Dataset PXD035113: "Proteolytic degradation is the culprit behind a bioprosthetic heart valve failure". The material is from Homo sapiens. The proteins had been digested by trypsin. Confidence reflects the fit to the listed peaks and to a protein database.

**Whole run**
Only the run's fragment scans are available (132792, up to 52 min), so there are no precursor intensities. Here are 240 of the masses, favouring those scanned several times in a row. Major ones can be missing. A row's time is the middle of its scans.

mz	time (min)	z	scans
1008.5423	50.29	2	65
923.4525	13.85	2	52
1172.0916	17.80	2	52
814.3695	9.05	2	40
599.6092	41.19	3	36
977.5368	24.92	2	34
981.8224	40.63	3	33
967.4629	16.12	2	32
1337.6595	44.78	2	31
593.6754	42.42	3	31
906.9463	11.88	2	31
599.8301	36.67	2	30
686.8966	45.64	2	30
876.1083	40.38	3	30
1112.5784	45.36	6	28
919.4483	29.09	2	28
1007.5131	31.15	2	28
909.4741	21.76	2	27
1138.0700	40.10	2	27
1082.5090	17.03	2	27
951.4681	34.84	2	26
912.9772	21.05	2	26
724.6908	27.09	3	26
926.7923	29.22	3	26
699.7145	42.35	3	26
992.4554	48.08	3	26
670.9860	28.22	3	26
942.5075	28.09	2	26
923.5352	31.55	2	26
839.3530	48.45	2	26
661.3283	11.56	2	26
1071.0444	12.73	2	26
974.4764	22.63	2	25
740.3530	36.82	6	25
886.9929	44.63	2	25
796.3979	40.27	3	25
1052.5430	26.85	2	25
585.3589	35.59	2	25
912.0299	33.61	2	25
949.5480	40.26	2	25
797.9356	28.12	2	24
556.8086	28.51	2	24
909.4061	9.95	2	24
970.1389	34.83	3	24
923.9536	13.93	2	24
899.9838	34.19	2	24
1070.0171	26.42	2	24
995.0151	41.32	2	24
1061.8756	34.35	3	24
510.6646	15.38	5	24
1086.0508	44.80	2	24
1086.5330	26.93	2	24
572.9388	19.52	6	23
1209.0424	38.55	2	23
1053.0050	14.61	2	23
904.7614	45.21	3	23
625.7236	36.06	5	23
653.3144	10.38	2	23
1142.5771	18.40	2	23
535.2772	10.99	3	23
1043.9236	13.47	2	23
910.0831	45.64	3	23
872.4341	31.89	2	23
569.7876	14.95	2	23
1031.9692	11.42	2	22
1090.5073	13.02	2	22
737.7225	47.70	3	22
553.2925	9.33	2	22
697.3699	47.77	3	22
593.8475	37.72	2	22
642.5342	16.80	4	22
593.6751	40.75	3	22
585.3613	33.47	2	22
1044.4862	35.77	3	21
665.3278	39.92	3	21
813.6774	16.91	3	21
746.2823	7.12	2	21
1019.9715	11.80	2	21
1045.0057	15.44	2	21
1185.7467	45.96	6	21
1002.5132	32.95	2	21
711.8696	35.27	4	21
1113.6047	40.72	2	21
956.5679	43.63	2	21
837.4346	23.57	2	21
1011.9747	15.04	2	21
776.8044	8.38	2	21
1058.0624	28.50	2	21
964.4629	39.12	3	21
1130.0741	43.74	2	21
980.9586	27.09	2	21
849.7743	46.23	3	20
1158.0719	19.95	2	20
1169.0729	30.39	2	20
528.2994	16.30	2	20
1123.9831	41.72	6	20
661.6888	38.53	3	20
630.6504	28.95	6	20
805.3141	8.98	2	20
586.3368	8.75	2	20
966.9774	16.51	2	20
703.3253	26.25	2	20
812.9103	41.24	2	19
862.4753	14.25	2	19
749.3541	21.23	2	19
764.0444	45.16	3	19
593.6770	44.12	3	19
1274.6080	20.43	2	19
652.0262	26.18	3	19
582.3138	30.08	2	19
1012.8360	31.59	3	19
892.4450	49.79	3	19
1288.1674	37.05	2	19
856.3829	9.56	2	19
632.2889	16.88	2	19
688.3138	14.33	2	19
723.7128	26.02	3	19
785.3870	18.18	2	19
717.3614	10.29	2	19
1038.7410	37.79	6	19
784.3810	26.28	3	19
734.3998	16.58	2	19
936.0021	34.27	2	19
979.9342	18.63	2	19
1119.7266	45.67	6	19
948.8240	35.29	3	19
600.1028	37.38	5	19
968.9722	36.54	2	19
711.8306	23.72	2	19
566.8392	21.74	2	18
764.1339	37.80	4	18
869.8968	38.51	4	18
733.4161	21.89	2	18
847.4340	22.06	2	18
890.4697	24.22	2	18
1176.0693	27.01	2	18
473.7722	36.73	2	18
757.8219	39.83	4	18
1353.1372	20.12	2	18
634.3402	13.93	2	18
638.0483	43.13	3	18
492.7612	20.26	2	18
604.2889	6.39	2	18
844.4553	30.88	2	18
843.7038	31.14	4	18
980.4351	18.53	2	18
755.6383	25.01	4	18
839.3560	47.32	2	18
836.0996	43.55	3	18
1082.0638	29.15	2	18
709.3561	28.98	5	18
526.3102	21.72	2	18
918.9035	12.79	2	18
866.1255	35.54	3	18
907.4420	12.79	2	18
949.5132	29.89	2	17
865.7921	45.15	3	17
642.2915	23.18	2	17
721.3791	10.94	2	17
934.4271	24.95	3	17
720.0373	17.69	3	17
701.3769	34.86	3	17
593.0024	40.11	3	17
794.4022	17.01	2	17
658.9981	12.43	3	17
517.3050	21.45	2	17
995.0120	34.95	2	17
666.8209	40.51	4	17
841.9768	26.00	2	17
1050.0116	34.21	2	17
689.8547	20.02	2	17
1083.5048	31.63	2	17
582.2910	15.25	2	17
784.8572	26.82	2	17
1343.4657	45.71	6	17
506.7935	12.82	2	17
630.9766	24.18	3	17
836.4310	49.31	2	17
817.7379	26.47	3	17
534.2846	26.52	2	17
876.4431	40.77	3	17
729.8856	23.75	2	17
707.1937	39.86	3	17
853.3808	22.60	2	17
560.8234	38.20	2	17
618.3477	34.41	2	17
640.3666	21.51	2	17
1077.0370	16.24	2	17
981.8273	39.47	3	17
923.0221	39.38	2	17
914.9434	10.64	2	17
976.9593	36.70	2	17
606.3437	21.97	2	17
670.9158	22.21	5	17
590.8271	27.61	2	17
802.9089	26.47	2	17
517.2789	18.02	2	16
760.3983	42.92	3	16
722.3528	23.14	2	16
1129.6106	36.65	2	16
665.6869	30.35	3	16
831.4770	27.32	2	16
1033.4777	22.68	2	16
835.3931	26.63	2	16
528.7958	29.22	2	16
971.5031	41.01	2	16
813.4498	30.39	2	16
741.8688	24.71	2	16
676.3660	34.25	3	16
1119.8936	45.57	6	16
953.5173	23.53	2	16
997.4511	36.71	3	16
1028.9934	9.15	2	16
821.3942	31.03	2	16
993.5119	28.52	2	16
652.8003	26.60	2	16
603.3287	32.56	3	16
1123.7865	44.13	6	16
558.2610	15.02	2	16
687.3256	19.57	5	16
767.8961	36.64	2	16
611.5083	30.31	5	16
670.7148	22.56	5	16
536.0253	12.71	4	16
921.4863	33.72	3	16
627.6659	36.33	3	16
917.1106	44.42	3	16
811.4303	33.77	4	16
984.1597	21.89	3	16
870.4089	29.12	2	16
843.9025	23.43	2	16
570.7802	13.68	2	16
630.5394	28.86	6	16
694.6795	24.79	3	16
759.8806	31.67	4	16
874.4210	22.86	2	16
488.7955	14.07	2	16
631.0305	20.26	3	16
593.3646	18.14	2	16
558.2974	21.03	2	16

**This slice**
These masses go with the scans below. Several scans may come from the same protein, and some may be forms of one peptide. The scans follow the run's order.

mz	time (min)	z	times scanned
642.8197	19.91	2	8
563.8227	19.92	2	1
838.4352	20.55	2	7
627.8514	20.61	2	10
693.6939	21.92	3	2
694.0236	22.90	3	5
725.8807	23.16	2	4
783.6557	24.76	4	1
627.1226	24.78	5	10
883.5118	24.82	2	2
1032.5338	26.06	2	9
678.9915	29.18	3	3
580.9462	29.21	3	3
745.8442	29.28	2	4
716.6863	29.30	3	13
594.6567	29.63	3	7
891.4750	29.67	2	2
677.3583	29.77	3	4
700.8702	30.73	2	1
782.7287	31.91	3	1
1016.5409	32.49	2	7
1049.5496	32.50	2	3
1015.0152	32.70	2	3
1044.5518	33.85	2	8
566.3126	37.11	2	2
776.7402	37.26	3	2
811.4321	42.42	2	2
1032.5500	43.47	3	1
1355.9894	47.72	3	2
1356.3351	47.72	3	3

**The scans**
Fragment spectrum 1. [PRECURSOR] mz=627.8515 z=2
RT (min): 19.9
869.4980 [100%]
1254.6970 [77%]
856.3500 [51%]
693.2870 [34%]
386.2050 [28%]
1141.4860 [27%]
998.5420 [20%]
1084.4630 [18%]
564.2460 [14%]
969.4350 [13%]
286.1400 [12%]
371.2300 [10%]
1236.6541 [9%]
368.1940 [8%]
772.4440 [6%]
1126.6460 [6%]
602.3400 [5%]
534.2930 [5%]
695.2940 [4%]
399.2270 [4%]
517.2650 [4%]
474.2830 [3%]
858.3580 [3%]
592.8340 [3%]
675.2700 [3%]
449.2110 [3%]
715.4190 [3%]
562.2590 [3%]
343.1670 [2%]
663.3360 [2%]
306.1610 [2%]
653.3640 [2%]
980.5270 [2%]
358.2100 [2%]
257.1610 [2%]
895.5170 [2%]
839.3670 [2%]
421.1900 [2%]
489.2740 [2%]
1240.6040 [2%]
Possible sequences: {"AGKEPGLQIWR": 0.99}
From: Gelsolin (GSN, P06396)
Ions assigned: b3 (257.1610), y5++ (358.2100), b4-H2O (368.1940), b4 (386.2050), y3 (474.2830), y4 (602.3400), b7 (653.3640), y5 (715.4190), y6 (772.4440), y7 (869.4980), y8-H2O (980.5270), y8 (998.5420), y9 (1126.6460), precursor (1254.6970)
Probable second peptide in the scan: LGDLYEEEMR [z=2] - b3 (286.1400), y2 (306.1610), b4 (399.2270), y4 (564.2460), y5 (693.2870), y6 (856.3500), y7 (969.4350), y8 (1084.4630), y9 (1141.4860)

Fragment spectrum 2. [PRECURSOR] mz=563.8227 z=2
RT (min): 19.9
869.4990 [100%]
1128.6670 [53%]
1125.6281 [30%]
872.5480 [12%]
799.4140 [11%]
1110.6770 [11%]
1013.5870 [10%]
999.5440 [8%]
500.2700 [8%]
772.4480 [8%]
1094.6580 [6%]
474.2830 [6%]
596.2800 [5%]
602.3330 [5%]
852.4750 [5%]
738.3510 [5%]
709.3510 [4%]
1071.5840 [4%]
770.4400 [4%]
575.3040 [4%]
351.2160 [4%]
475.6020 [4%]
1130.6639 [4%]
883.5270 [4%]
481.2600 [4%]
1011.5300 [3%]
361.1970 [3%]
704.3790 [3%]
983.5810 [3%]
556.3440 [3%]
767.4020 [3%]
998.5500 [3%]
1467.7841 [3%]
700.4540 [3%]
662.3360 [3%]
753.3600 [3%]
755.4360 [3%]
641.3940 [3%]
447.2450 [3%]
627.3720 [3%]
Against scan 1, this peptide measures about 128.06 Da lighter. Shared peaks include scan 1's y3, y4, y6, y7 and y8.
Possible sequences: {"KEPGLQIWR": 0.99}
From: Gelsolin (GSN, P06396)
Ions assigned: y2 (361.1970), y3 (474.2830), y4 (602.3330), y6 (772.4480), y7-NH3 (852.4750), y7 (869.4990), y8 (998.5500)

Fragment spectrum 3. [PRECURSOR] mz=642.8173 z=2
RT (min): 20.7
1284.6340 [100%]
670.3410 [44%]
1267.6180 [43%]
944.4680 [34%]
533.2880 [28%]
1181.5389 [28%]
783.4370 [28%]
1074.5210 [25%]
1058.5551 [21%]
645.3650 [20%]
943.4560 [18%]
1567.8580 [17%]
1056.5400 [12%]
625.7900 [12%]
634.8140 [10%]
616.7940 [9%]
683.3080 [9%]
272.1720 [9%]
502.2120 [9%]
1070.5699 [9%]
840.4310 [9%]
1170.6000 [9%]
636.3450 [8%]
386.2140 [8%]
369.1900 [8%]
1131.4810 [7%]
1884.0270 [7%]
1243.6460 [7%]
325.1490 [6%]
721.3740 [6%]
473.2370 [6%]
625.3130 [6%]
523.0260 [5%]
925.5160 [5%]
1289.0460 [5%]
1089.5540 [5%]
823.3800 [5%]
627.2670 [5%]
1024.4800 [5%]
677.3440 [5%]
Possible sequences: {"NNLC(+57.02)LHFNPR": 0.99}
From: Galectin-1 (LGALS1, P09382)
Ions assigned: y2 (272.1720), b3-NH3 (325.1490), y3-NH3 (369.1900), y3 (386.2140), b4 (502.2120), y4 (533.2880), y5 (670.3410), y6 (783.4370), y7 (943.4560), y8 (1056.5400), y9 (1170.6000), precursor (1284.6340)

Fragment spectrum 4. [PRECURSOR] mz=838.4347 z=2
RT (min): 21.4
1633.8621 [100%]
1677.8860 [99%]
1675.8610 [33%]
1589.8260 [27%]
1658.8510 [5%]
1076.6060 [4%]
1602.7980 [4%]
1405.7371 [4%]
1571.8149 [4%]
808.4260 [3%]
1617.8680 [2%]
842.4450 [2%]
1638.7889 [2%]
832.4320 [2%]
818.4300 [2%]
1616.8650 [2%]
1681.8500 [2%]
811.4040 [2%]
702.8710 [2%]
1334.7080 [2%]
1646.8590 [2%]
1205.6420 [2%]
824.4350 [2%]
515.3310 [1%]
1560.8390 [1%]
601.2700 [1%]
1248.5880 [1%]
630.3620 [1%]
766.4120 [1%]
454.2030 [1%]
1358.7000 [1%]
Possible sequences: {"NGVAQ(+0.98)EPVHLDSPAIK": 0.45, "N(+0.98)GVAQEPVHLDSPAIK": 0.40, "another sequence or form": 0.15}
The site of the modification is ambiguous.
From: Alpha-1B-glycoprotein (A1BG, P04217)
Ions assigned under the best match: y10 (1076.6060), y11 (1205.6420), b12 (1248.5880), y12 (1334.7080), y13 (1405.7371), precursor (1675.8610)

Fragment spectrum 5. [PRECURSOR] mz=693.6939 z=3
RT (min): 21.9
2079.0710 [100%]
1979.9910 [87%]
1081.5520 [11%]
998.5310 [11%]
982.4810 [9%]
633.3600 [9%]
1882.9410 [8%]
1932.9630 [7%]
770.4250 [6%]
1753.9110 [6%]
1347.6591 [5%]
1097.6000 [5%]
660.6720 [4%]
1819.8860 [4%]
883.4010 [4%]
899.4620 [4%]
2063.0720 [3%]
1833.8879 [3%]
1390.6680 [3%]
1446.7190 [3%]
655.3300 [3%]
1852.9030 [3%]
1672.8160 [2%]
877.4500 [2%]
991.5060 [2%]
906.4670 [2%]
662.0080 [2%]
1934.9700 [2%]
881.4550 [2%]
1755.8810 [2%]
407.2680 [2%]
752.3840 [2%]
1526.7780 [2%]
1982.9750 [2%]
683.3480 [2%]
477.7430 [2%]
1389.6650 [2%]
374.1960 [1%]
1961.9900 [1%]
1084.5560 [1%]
Possible sequences: {"VPEARPNSMVVEHPEFLK": 0.99}
From: Gelsolin (GSN, P06396)
Ions assigned: b7-NH3++ (374.1960), y3 (407.2680), y5 (633.3600), b12++ (655.3300), y17+++ (660.6720), y6 (770.4250), y15++ (877.4500), y7-H2O (881.4550), y7 (899.4620), b9 (982.4810), y8 (998.5310), b10 (1081.5520), y9 (1097.6000), b13 (1446.7190), y13 (1526.7780), b15 (1672.8160), y15 (1753.9110), b16 (1819.8860), y16 (1882.9410), b17 (1932.9630), y17-H2O (1961.9900), y17 (1979.9910), precursor (2079.0710)

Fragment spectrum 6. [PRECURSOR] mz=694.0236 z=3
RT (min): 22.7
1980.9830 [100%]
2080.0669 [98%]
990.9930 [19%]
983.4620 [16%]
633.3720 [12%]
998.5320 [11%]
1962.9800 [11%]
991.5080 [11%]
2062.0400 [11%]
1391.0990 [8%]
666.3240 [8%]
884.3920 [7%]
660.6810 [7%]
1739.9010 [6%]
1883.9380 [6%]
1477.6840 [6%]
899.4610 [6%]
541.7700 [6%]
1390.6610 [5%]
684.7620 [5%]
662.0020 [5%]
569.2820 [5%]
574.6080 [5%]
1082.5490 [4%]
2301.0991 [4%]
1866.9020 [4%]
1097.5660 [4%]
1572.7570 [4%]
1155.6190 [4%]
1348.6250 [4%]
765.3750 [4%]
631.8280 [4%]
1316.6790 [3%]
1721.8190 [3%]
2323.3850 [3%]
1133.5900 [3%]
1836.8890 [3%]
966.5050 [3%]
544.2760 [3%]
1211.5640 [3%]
Possible sequences: {"VPEARPN(+0.98)SMVVEHPEFLK": 0.40, "another sequence or form": 0.60}
From: Gelsolin (GSN, P06396), if the peptide is right
Ions assigned: b10++ (541.7700), int(PEARPN(+0.98)) (666.3240), y7 (899.4610), b9 (983.4620), y17++ (990.9930), y8 (998.5320), y16-NH3 (1866.9020), y16 (1883.9380), y17-H2O (1962.9800), y17 (1980.9830), precursor (2080.0669)

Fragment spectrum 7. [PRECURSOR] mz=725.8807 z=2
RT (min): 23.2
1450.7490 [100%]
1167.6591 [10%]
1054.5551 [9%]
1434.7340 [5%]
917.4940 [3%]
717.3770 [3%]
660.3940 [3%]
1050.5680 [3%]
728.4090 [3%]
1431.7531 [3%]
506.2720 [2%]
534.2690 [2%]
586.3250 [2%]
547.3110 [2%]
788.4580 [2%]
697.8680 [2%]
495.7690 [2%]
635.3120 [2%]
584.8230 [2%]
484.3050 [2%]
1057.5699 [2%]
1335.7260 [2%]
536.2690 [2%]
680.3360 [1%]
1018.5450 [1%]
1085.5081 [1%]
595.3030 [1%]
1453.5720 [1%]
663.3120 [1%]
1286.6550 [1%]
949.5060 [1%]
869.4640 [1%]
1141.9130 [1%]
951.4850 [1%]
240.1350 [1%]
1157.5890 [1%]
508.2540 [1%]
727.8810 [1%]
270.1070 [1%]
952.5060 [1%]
Possible sequences: {"GPELHEQLLSAEK": 0.99}
From: Plectin (PLEC, Q15149)
Ions assigned: a5 (506.2720), int(LHEQ) (508.2540), b5 (534.2690), y5 (547.3110), y6 (660.3940), b6 (663.3120), precursor-NH3++ (717.3770), y7 (788.4580), y8 (917.4940), y9 (1054.5551), b11-H2O (1157.5890)

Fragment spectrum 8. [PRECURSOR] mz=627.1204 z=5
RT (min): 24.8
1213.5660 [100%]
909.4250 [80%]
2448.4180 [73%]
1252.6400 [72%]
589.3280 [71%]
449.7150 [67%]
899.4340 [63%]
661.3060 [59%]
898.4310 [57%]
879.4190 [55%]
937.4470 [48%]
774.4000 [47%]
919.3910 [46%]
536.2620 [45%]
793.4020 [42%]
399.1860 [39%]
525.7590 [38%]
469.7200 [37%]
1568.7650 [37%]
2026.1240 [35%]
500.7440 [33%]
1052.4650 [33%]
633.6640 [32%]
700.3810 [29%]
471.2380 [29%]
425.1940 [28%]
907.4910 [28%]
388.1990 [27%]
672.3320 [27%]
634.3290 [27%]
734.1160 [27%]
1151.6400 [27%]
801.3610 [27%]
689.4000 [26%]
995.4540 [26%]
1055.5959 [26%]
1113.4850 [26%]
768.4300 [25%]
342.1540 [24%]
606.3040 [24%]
Possible sequences: {"ALSDHHIYLEGTLLKPNMVTPGHAC(+57.02)TQK": 0.60, "another sequence or form": 0.40}
From: Fructose-bisphosphate aldolase A (ALDOA, P04075), if the peptide is right
Ions assigned: y8++ (449.7150), int(KPNM) (471.2380), b6 (661.3060), b7 (774.4000), y7 (801.3610), y8 (898.4310), y8 M+1 (899.4340), b8 (937.4470), y14 (1568.7650)

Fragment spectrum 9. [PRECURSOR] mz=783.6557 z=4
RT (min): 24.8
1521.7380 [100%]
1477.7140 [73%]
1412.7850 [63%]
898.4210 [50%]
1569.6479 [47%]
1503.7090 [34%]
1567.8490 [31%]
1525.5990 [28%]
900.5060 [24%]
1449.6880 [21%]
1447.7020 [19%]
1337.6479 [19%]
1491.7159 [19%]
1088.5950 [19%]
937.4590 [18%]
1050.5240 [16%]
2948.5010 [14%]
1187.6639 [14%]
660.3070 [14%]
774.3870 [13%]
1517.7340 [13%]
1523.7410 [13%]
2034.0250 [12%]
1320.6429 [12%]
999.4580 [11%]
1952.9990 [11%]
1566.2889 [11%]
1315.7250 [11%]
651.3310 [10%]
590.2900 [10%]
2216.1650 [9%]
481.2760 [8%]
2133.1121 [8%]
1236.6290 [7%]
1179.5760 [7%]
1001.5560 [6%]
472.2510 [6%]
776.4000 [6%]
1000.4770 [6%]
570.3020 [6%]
Possible sequences: {"ALSDHHIYLEGTLLKPNMVTPGHAC(+57.02)TQK": 0.90}
From: Fructose-bisphosphate aldolase A (ALDOA, P04075)
Ions assigned: b10++ (590.2900), b7 (774.3870), y8 (898.4210), b8 (937.4590), y9 (999.4580), b9 (1050.5240), b10 (1179.5760), b12 (1337.6479), y27-H2O++ (1521.7380), precursor++ (1566.2889), y18 (1952.9990), b18 (2034.0250), b19 (2133.1121), b20-H2O (2216.1650)

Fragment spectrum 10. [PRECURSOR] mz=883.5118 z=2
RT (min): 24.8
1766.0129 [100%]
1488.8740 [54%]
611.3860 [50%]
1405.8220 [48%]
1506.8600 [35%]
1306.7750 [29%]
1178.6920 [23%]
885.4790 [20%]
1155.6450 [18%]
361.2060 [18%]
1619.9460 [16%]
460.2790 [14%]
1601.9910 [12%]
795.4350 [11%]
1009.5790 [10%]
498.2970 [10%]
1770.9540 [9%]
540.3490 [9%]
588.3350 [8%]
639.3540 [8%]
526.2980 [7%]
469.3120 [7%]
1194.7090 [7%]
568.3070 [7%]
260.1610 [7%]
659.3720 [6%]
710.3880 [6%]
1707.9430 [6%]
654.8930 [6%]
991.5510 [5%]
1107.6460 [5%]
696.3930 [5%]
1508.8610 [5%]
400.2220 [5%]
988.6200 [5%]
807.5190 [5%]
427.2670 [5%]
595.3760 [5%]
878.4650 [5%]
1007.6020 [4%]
Possible sequences: {"LKAGVAAPATQVAQVTLQ": 0.99}
From: Plectin (PLEC, Q15149)
Ions assigned: y2 (260.1610), y3 (361.2060), int(ATQV) (400.2220), y4 (460.2790), b5 (469.3120), b6 (540.3490), int(PATQVA) (568.3070), y5 (588.3350), b7 (611.3860), y6 (659.3720), b11-NH3 (991.5510), b12 (1107.6460), y11 (1155.6450), b13 (1178.6920), b15 (1405.8220), b16-H2O (1488.8740), b16 (1506.8600), b17 (1619.9460), precursor (1766.0129)

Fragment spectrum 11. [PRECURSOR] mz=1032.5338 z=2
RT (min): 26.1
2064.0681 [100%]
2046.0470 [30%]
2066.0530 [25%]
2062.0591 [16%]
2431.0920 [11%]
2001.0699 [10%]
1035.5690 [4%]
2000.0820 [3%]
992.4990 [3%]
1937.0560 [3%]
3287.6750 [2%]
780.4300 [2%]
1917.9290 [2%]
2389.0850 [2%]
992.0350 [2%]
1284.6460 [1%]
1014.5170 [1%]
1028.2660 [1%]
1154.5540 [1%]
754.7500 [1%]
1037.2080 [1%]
Possible sequences: {"EPAHLM(+15.99)SLFGGKPM(+15.99)IIYK": 0.60, "another sequence or form": 0.40}
From: Gelsolin (GSN, P06396), if the peptide is right
Ions assigned: y6 (780.4300), b12 (1284.6460), b17 (1917.9290), precursor (2064.0681)

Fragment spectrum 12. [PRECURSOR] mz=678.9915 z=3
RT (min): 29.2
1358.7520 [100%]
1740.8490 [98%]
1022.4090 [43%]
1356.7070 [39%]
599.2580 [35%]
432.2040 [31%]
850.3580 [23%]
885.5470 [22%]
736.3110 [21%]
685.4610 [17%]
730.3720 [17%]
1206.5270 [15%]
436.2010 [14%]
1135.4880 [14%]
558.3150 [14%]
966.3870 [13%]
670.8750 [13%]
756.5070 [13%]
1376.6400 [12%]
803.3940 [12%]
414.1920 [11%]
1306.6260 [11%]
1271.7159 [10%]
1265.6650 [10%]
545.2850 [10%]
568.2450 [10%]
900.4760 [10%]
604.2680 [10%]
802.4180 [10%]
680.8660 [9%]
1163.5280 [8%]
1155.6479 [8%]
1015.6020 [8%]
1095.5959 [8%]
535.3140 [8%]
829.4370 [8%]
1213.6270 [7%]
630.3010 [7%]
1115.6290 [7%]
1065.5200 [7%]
Possible sequences: {"FFHLNAVALGDGGHYTC(+57.02)R": 0.99}
From: Alpha-1B-glycoprotein (A1BG, P04217)
Ions assigned: b3-H2O (414.1920), b3 (432.2040), y3 (436.2010), b4 (545.2850), y10++ (568.2450), y4 (599.2580), b6 (730.3720), y5 (736.3110), b7 (829.4370), y7 (850.3580), b8 (900.4760), y9 (1022.4090), y10 (1135.4880), y11 (1206.5270), y13 (1376.6400), y16 (1740.8490)

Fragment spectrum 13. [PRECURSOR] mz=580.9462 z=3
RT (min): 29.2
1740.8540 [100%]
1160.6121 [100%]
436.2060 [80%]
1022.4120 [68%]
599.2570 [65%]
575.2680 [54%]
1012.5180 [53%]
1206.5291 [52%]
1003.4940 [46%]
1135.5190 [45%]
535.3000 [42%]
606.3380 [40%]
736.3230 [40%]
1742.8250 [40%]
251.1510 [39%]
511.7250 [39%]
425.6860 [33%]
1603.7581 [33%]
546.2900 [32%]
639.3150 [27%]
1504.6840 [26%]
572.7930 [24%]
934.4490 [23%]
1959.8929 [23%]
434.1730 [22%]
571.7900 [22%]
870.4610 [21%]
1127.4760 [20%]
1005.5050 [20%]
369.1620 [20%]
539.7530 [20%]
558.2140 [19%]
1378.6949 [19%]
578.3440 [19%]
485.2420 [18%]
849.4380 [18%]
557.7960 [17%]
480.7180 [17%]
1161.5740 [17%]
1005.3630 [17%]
Compared with scan 12, this peptide measures about 294.14 Da lighter. Recurring here: scan 12's y4, y5, y9 and y11. Shifted by that mass: that scan's b4 to 251.1510 (b2 here), b7 to 535.3000 (b5 here), b8 to 606.3380 (b6 here).
Possible sequences: {"HLNAVALGDGGHYTC(+57.02)R": 0.99}
From: Alpha-1B-glycoprotein (A1BG, P04217)
Ions assigned: b2 (251.1510), y7++ (425.6860), b5 (535.3000), b12++ (571.7900), precursor-NH3+++ (575.2680), a6 (578.3440), y4 (599.2570), b6 (606.3380), y5 (736.3230), b11 (1005.5050), y9 (1022.4120), y11 (1206.5291), y15 (1603.7581)

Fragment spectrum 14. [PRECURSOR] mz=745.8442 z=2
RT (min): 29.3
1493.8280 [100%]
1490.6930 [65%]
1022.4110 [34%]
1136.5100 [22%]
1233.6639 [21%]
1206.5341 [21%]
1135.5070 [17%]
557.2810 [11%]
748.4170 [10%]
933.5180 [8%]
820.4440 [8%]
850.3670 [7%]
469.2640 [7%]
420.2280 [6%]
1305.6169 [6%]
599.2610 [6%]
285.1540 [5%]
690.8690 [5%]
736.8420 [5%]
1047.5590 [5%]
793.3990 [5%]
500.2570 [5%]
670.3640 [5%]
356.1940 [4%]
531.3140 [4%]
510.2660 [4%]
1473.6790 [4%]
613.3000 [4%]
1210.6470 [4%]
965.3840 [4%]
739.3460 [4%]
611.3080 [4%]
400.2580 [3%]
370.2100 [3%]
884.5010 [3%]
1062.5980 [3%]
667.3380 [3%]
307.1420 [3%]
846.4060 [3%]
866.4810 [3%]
Against scan 13, this peptide measures about 250.14 Da lighter. Recurring here: that scan's y4, y9 and y11. Shifted by that mass: that scan's b5 to 285.1540 (b3 here), b6 to 356.1940 (b4 here).
Possible sequences: {"NAVALGDGGHYTC(+57.02)R": 0.99}
From: Alpha-1B-glycoprotein (A1BG, P04217)
Ions assigned: b3 (285.1540), b4 (356.1940), y4 (599.2610), precursor-H2O++ (736.8420), y7 (850.3670), y8 (965.3840), y9 (1022.4110), y10 (1135.5070), y10 M+1 (1136.5100), y11 (1206.5341), y12 (1305.6169)

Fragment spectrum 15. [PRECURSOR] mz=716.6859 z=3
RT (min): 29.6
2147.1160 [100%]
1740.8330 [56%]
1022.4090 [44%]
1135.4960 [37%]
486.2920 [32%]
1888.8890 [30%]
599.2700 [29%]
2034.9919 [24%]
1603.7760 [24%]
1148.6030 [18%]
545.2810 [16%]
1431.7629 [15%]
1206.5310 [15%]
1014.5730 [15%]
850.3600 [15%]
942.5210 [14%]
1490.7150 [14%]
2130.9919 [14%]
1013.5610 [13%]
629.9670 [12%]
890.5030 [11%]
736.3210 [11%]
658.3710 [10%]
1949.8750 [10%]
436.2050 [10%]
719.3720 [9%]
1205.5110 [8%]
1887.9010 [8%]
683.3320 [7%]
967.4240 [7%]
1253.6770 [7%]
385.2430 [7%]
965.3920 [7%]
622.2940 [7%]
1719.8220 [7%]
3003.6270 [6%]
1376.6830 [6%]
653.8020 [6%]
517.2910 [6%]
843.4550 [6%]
Compared with scan 12, the neutral mass is about 113.08 Da heavier. The peaks in common include that scan's y3, y4, y5, y7, y9, y10, y11 and y16. Shifted by that mass: scan 12's b3 to 545.2810 (b4 here), b4 to 658.3710 (b5 here), b6 to 843.4550 (b7 here), b7 to 942.5210 (b8 here), b8 to 1013.5610 (b9 here).
Possible sequences: {"IFFHLNAVALGDGGHYTC(+57.02)R": 0.99}
From: Alpha-1B-glycoprotein (A1BG, P04217)
Ions assigned: y3 (436.2050), a4 (517.2910), b4 (545.2810), y4 (599.2700), y17+++ (629.9670), b5 (658.3710), y5 (736.3210), b7 (843.4550), y7 (850.3600), b8 (942.5210), y8 (965.3920), b9 (1013.5610), b9 M+1 (1014.5730), y9 (1022.4090), y10 (1135.4960), y11 (1206.5310), y15 (1603.7760), y16 (1740.8330), y17 (1887.9010), y18 (2034.9919)

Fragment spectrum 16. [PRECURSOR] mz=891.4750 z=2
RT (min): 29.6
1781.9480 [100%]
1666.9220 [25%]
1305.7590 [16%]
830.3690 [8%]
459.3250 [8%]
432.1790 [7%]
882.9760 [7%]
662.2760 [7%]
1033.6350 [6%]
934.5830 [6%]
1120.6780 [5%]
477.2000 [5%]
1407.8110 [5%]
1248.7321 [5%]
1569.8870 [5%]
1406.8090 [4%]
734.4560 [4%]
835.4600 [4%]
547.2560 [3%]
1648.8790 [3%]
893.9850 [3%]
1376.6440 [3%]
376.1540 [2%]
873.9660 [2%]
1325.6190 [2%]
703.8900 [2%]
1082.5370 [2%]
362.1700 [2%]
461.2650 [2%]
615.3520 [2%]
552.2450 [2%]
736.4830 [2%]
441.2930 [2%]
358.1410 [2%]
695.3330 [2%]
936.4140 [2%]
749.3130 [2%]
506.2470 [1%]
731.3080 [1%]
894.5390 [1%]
Possible sequences: {"DPYTGQSVSLFQALKK": 0.99}
From: Plectin (PLEC, Q15149)
Ions assigned: b3-H2O (358.1410), int(PYT) (362.1700), b3 (376.1540), y4 (459.3250), b4 (477.2000), int(PYTGQ) (547.2560), b6 (662.2760), y13++ (703.8900), b7-H2O (731.3080), y6 (734.4560), b7 (749.3130), b8-H2O (830.3690), precursor-NH3++ (882.9760), y8 (934.5830), y9 (1033.6350), y10 (1120.6780), y11 (1248.7321), y12 (1305.7590), b13-H2O (1376.6440), y13 (1406.8090), y13 M+1 (1407.8110), y14 (1569.8870), y15-H2O (1648.8790), y15 (1666.9220), precursor (1781.9480)

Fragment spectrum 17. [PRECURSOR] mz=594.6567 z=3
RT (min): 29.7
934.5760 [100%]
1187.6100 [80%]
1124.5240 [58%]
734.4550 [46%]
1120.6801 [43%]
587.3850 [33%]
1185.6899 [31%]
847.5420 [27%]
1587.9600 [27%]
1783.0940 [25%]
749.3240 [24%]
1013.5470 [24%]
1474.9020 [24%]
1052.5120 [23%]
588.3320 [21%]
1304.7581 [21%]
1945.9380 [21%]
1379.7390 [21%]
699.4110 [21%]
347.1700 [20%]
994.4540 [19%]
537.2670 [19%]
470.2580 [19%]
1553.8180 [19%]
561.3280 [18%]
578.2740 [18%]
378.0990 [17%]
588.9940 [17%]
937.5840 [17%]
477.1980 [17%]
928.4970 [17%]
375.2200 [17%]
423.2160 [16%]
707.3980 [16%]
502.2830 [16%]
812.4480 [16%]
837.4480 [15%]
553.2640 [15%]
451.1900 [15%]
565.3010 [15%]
Same neutral mass as scan 16, in a different charge state and at about the same time. Shared peaks include scan 16's b4, b7, y6, y8 and y10.
Possible sequences: {"DPYTGQSVSLFQALKK": 0.90}
From: Plectin (PLEC, Q15149)
Ions assigned: int(FQA) (347.1700), b4 (477.1980), y5 (587.3850), y6 (734.4550), b7 (749.3240), y7 (847.5420), y8 (934.5760), y10 (1120.6801)

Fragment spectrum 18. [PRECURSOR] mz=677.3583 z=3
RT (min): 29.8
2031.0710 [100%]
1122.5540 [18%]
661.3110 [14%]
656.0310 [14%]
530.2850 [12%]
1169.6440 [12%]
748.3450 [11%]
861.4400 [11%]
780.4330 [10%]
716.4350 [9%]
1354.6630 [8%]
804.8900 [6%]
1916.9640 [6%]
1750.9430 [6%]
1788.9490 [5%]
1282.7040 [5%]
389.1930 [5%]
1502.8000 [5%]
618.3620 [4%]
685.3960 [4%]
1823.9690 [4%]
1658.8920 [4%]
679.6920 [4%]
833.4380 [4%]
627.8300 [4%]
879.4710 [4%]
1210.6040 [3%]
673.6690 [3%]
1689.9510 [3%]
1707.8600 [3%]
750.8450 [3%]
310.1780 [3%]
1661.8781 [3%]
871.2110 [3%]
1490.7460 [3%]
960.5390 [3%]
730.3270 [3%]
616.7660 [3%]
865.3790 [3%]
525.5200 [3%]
Possible sequences: {"(-18.01)-EPAHLMSLFGGKPM(+15.99)IIYK": 0.30, "(-18.01)-EPAHLMSLFGGKP(+15.99)MIIYK": 0.10, "another sequence or form": 0.60}
The site of the modification is ambiguous.
From: Gelsolin (GSN, P06396), if the peptide is right
Ions assigned under the best match: y2 (310.1780), precursor-CH4SO+++ (656.0310), b6 (661.3110), y6-CH4SO (716.4350), b7-H2O (730.3270), b7 (748.3450), y6 (780.4330), a8 (833.4380), b8 (861.4400), b11 (1122.5540), y10 (1169.6440), y11 (1282.7040), y15 (1750.9430)

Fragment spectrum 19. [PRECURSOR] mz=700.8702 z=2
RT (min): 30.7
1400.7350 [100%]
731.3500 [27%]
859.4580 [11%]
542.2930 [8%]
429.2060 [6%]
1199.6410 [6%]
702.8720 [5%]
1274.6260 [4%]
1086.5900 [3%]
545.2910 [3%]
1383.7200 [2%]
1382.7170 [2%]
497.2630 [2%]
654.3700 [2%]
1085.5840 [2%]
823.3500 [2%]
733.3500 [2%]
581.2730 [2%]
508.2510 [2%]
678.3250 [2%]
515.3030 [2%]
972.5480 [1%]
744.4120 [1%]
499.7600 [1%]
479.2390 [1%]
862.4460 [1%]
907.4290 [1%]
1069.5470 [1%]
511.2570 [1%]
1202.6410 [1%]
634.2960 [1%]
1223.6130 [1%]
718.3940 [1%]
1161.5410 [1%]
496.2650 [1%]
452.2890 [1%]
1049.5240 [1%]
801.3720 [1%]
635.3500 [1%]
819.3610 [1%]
Possible sequences: {"SNLNLKPGEC(+57.02)LR": 0.99}
From: Galectin-1 (LGALS1, P09382)
Ions assigned: b4 (429.2060), b5 (542.2930), y5 (634.2960), y6 (731.3500), y7 (859.4580), y8 (972.5480), y9-NH3 (1069.5470), y9 (1086.5900), y10 (1199.6410), precursor (1400.7350)

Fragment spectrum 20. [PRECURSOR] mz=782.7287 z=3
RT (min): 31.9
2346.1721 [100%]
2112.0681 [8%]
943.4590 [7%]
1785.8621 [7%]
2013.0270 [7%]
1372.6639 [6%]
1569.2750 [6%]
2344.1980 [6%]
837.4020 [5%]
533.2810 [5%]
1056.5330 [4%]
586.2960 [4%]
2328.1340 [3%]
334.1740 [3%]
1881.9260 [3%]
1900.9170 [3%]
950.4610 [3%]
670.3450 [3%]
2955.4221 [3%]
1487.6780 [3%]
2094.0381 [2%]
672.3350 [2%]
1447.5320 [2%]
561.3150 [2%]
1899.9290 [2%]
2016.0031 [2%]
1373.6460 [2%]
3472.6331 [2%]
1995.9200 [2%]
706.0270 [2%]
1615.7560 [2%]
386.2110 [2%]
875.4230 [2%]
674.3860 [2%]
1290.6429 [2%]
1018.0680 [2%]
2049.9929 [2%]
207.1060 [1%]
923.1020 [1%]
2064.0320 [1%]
Relative to scan 3, this peptide measures about 1061.54 Da heavier. Recurring here: that scan's y3, y4, y5, y7 and y8.
Possible sequences: {"SFVLNLGKDSNN(+0.98)LC(+57.02)LHFNPR": 0.80, "SFVLNLGKDSN(+0.98)NLC(+57.02)LHFNPR": 0.20}
The site of the modification is ambiguous.
From: Galectin-1 (LGALS1, P09382)
Ions assigned under the best match: b3 (334.1740), y3 (386.2110), y4 (533.2810), y9++ (586.2960), y5 (670.3450), b6 (674.3860), y7 (943.4590), y16++ (950.4610), y8 (1056.5330), b12 (1290.6429), y11 (1372.6639), y12 (1487.6780), y13 (1615.7560), y15 (1785.8621), y16-H2O (1881.9260), y16 (1899.9290), y16 M+1 (1900.9170), y17 (2013.0270), y18-H2O (2094.0381), y18 (2112.0681), precursor (2346.1721)

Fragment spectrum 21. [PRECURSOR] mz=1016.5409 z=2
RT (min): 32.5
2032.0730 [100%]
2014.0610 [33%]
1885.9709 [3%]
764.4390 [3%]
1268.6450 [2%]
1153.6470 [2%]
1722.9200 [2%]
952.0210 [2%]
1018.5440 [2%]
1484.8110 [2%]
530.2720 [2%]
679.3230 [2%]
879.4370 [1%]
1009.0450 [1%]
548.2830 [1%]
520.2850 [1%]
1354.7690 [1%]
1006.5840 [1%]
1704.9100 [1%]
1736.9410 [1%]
Possible sequences: {"EPAHLMSLFGGKPMIIYK": 0.90}
From: Gelsolin (GSN, P06396)
Ions assigned: a5 (520.2850), b5-H2O (530.2720), b5 (548.2830), b6 (679.3230), y6 (764.4390), b8 (879.4370), y17++ (952.0210), y9 (1006.5840), y10 (1153.6470), b12 (1268.6450), y13 (1484.8110), b16-H2O (1704.9100), b16 (1722.9200), b17 (1885.9709), precursor (2032.0730)

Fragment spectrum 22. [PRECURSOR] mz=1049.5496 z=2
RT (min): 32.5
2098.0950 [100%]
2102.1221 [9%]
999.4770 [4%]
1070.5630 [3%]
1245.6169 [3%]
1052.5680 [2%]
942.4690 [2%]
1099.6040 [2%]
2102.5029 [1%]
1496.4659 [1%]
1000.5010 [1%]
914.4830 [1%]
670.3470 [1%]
Possible sequences: {"GAAANLELIFVGPQHAGNYR": 0.60, "another sequence or form": 0.40}
From: Alpha-1B-glycoprotein (A1BG, P04217), if the peptide is right
Ions assigned: y16++ (914.4830), y8 (942.4690), y9 (999.4770), b11 (1099.6040), y11 (1245.6169), precursor (2098.0950)

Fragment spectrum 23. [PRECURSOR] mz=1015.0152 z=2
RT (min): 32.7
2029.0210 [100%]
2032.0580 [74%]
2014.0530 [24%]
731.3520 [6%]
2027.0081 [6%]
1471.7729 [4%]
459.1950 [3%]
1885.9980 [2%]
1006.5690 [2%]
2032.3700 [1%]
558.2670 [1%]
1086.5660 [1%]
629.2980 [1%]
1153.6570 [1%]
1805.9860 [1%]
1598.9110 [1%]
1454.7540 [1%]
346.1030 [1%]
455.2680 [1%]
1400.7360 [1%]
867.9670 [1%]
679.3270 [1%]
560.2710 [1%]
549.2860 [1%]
Possible sequences: {"(+57.02)-AC(+57.02)GLVASNLNLKPGEC(+57.02)LR": 0.35, "another sequence or form": 0.65}
From: Galectin-1 (LGALS1, P09382), if the peptide is right
Ions assigned: b4 (459.1950), b5 (558.2670), b6 (629.2980), y6 (731.3520), y9 (1086.5660), y12 (1400.7360), y13-NH3 (1454.7540), y13 (1471.7729), precursor (2029.0210)

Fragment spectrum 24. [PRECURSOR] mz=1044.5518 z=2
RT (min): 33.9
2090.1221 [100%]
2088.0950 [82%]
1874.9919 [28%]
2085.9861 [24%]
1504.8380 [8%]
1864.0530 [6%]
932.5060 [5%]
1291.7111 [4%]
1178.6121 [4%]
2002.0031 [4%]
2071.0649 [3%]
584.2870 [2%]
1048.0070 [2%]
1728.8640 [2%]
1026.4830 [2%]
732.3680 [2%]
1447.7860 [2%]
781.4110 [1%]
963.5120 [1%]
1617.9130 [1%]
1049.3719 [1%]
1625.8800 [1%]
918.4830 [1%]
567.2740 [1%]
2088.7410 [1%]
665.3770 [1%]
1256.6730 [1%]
Possible sequences: {"VNPC(+57.02)IGGVILFHETLYQK": 0.90}
From: Fructose-bisphosphate aldolase A (ALDOA, P04075)
Ions assigned: b5 (584.2870), y6 (781.4110), y7 (918.4830), y9 (1178.6121), y10 (1291.7111), y12 (1447.7860), y13 (1504.8380), y14 (1617.9130), y16 (1874.9919), precursor (2088.0950)

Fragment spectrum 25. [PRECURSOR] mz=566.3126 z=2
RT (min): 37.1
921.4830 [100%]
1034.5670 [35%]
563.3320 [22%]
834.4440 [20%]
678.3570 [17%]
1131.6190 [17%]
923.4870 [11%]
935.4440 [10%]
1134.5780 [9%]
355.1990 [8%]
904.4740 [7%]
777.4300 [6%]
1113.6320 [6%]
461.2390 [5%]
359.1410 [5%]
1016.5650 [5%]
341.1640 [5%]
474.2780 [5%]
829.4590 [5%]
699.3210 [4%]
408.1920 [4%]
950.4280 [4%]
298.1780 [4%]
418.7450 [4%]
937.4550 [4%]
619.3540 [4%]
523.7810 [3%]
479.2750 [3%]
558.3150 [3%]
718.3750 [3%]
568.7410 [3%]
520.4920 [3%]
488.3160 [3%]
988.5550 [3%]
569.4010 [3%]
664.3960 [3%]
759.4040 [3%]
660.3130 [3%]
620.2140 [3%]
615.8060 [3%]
Possible sequences: {"PLSGVDFQLR": 0.99}
From: Alpha-1B-glycoprotein (A1BG, P04217)
Ions assigned: b3 (298.1780), b4 (355.1990), y8++ (461.2390), y4 (563.3320), y5 (678.3570), y6 (777.4300), y7 (834.4440), y8 (921.4830), y9-H2O (1016.5650), y9 (1034.5670), precursor (1131.6190)

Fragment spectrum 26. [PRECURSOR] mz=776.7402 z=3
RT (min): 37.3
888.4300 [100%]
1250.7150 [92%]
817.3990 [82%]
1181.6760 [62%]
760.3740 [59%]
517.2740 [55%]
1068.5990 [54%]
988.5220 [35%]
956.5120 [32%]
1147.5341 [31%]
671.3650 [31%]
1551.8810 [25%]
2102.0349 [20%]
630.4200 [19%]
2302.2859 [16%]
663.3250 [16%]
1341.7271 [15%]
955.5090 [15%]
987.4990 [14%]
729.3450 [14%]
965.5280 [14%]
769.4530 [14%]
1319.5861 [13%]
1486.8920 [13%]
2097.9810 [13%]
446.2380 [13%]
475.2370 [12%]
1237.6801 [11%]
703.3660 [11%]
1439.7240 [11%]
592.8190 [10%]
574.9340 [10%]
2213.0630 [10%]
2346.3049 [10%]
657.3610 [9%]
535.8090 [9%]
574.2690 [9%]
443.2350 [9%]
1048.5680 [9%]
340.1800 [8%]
Possible sequences: {"LLGEEKVDAILC(+57.02)VAGGWAGGNAK": 0.99}
From: Dihydropteridine reductase (QDPR, P09417)
Ions assigned: y5 (446.2380), y6 (517.2740), y12++ (574.2690), b12++ (671.3650), y7 (703.3660), y8 (760.3740), b7 (769.4530), y9 (817.3990), y10 (888.4300), b9 (955.5090), y11 (987.4990), b10 (1068.5990), y12 (1147.5341), b11 (1181.6760), b12 (1341.7271), y21 (2102.0349)

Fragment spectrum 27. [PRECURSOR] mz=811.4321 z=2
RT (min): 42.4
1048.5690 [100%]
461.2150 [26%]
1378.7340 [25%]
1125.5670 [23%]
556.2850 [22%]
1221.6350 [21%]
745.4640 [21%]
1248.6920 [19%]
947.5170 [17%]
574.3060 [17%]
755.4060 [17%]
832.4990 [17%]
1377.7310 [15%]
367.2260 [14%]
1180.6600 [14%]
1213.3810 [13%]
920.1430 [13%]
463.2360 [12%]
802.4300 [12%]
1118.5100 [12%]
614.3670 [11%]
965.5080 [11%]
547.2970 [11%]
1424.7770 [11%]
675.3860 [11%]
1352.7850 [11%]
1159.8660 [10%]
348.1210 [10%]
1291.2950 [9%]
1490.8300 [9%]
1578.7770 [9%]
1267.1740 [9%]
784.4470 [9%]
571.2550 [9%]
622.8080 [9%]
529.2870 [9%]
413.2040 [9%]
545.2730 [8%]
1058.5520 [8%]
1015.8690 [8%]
Possible sequences: {"LMESITDSLQMLIK": 0.99}
From: Synaptopodin-2 (SYNPO2, Q9UMS6)
Ions assigned: int(MES) (348.1210), b4 (461.2150), b5-H2O (556.2850), y6 (745.4640), precursor-H2O++ (802.4300), y7 (832.4990), y8 (947.5170), y9 (1048.5690), y11 (1248.6920), y12 (1377.7310)

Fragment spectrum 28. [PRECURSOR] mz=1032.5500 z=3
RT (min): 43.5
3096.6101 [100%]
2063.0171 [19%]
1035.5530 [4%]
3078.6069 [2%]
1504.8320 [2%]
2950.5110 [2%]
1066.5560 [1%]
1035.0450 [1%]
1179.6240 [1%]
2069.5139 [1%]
Possible sequences: {"QLLLT(-18.01)ADDRVNPC(+57.02)IGGVILFHETLYQK": 0.10, "QLLLTADD(-18.01)RVNPC(+57.02)IGGVILFHETLYQK": 0.05, "QLLLTAD(-18.01)DRVNPC(+57.02)IGGVILFHETLYQK": 0.05, "QLLLTADDRVNPC(+57.02)IGGVILFHET(-18.01)LYQK": 0.05, "another sequence or form": 0.75}
The site of the modification is ambiguous.
From: Fructose-bisphosphate aldolase A (ALDOA, P04075), if the peptide is right
Ions assigned under the best match: y18-H2O++ (1035.5530), y13 (1504.8320), y26-NH3 (2950.5110)

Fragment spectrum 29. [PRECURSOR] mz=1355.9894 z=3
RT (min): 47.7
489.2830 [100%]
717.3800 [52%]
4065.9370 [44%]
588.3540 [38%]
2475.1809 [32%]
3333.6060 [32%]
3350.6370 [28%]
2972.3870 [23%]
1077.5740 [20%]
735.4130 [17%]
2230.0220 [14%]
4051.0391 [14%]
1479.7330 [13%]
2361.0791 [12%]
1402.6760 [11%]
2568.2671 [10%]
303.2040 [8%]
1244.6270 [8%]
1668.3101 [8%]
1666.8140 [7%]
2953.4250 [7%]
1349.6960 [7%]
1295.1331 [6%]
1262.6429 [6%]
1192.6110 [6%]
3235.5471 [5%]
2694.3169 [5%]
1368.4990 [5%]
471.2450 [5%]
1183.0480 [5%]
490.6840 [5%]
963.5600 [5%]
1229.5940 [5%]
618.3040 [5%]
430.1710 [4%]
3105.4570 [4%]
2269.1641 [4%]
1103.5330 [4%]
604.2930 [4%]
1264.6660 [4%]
Possible sequences: {"FVIEEVP(+15.99)GELMQ(-17.03)EDLATDDVMLLDTWDQVFVWVGK": 0.20, "FVIEEVPGELMQ(-17.03)EDLATDDVM(+15.99)LLDTWDQVFVWVGK": 0.15, "another sequence or form": 0.65}
The site of the modification is ambiguous.
From: Gelsolin (GSN, P06396), if the peptide is right
Ions assigned under the best match: y3 (303.2040), int(WDQ) (430.1710), int(VIEE) (471.2450), y4 (489.2830), y5 (588.3540), b6 (717.3800), y6 (735.4130), y9 (1077.5740), y12 (1479.7330), b20 (2230.0220), b21 (2361.0791), b26-NH3 (2972.3870), precursor (4065.9370)

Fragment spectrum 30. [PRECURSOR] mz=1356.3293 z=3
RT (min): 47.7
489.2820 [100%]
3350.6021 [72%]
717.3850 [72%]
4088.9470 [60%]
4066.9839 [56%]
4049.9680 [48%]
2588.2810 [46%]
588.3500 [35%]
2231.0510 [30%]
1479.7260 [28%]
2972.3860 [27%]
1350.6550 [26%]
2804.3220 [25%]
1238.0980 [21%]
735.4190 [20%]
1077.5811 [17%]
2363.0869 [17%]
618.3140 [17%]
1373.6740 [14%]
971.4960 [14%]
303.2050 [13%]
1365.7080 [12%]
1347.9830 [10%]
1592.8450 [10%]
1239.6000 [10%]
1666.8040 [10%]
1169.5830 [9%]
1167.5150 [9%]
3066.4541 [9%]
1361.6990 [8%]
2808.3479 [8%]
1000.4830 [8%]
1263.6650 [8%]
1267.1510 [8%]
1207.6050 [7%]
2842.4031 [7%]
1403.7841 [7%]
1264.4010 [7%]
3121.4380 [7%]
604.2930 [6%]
Possible sequences: {"FVIEEVPGELMQEDLATDDVMLLDTWDQVFVWVGK": 0.90}
From: Gelsolin (GSN, P06396)
Ions assigned: y3 (303.2050), y4 (489.2820), y5 (588.3500), b5 (618.3140), b6 (717.3850), y6 (735.4190), b9 (1000.4830), y9 (1077.5811), y20++ (1169.5830), y10 (1263.6650), precursor-NH3+++ (1350.6550), y12 (1479.7260), y29-H2O++ (1666.8040), b20 (2231.0510), b23 (2588.2810), b25 (2804.3220), b26-H2O (2972.3860), y29 (3350.6021), precursor (4066.9839)

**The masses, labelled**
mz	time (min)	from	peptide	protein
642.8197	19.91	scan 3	NNLC(+57.02)LHFNPR	LGALS1
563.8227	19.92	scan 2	KEPGLQIWR	GSN
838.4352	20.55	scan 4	NGVAQ(+0.98)EPVHLDSPAIK (site uncertain)	A1BG
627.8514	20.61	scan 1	AGKEPGLQIWR	GSN
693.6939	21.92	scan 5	VPEARPNSMVVEHPEFLK	GSN
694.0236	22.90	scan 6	VPEARPN(+0.98)SMVVEHPEFLK (only a guess)	GSN, if the peptide is right
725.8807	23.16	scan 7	GPELHEQLLSAEK	PLEC
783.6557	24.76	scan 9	ALSDHHIYLEGTLLKPNMVTPGHAC(+57.02)TQK	ALDOA
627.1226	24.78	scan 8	ALSDHHIYLEGTLLKPNMVTPGHAC(+57.02)TQK (uncertain)	ALDOA, if the peptide is right
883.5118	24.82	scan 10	LKAGVAAPATQVAQVTLQ	PLEC
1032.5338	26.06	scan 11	EPAHLM(+15.99)SLFGGKPM(+15.99)IIYK (uncertain)	GSN, if the peptide is right
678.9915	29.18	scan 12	FFHLNAVALGDGGHYTC(+57.02)R	A1BG
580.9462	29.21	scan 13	HLNAVALGDGGHYTC(+57.02)R	A1BG
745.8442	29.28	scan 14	NAVALGDGGHYTC(+57.02)R	A1BG
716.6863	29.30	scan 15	IFFHLNAVALGDGGHYTC(+57.02)R	A1BG
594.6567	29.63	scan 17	DPYTGQSVSLFQALKK	PLEC
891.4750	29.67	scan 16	DPYTGQSVSLFQALKK	PLEC
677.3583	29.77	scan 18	(-18.01)-EPAHLMSLFGGKPM(+15.99)IIYK (only a guess)	GSN, if the peptide is right
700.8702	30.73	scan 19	SNLNLKPGEC(+57.02)LR	LGALS1
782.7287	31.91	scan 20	SFVLNLGKDSNN(+0.98)LC(+57.02)LHFNPR (site uncertain)	LGALS1
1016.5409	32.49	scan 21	EPAHLMSLFGGKPMIIYK	GSN
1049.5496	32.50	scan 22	GAAANLELIFVGPQHAGNYR (uncertain)	A1BG, if the peptide is right
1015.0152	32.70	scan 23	(+57.02)-AC(+57.02)GLVASNLNLKPGEC(+57.02)LR (only a guess)	LGALS1, if the peptide is right
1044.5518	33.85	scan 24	VNPC(+57.02)IGGVILFHETLYQK	ALDOA
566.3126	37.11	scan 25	PLSGVDFQLR	A1BG
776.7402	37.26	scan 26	LLGEEKVDAILC(+57.02)VAGGWAGGNAK	QDPR
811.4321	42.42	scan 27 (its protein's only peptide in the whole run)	LMESITDSLQMLIK	SYNPO2 (rests on one peptide)
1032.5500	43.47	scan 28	QLLLT(-18.01)ADDRVNPC(+57.02)IGGVILFHETLYQK (only a guess)	ALDOA, if the peptide is right
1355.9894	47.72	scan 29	FVIEEVP(+15.99)GELMQ(-17.03)EDLATDDVMLLDTWDQVFVWVGK (only a guess)	GSN, if the peptide is right
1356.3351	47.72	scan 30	FVIEEVPGELMQEDLATDDVMLLDTWDQVFVWVGK	GSN

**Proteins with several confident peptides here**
- Scans 1, 2, 5, 21 and 30: 5 peptides of Gelsolin (GSN, P06396). These scans cover residues 44-72, 531-548 and 679-713 of its 782 residues. Scans 6, 11, 18 and 29 may belong here too.
- Scans 3, 19 and 20: 3 peptides of Galectin-1 (LGALS1, P09382). These scans cover residues 8-19 and 30-49 of its 135 residues. Scan 23 may belong here too.
- Scans 4, 12, 13, 14, 15 and 25: 6 peptides of Alpha-1B-glycoprotein (A1BG, P04217). These scans cover residues 63-78, 235-244 and 262-280 of its 495 residues. Scan 22 may belong here too.
- Scans 7, 10, 16 and 17: 3 peptides of Plectin (PLEC, Q15149). These scans cover residues 629-646, 3244-3259 and 3556-3568 of its 4684 residues.
- Scans 9 and 24: 2 peptides of Fructose-bisphosphate aldolase A (ALDOA, P04075). These scans cover residues 70-87 and 216-243 of its 364 residues. Scans 8 and 28 may belong here too.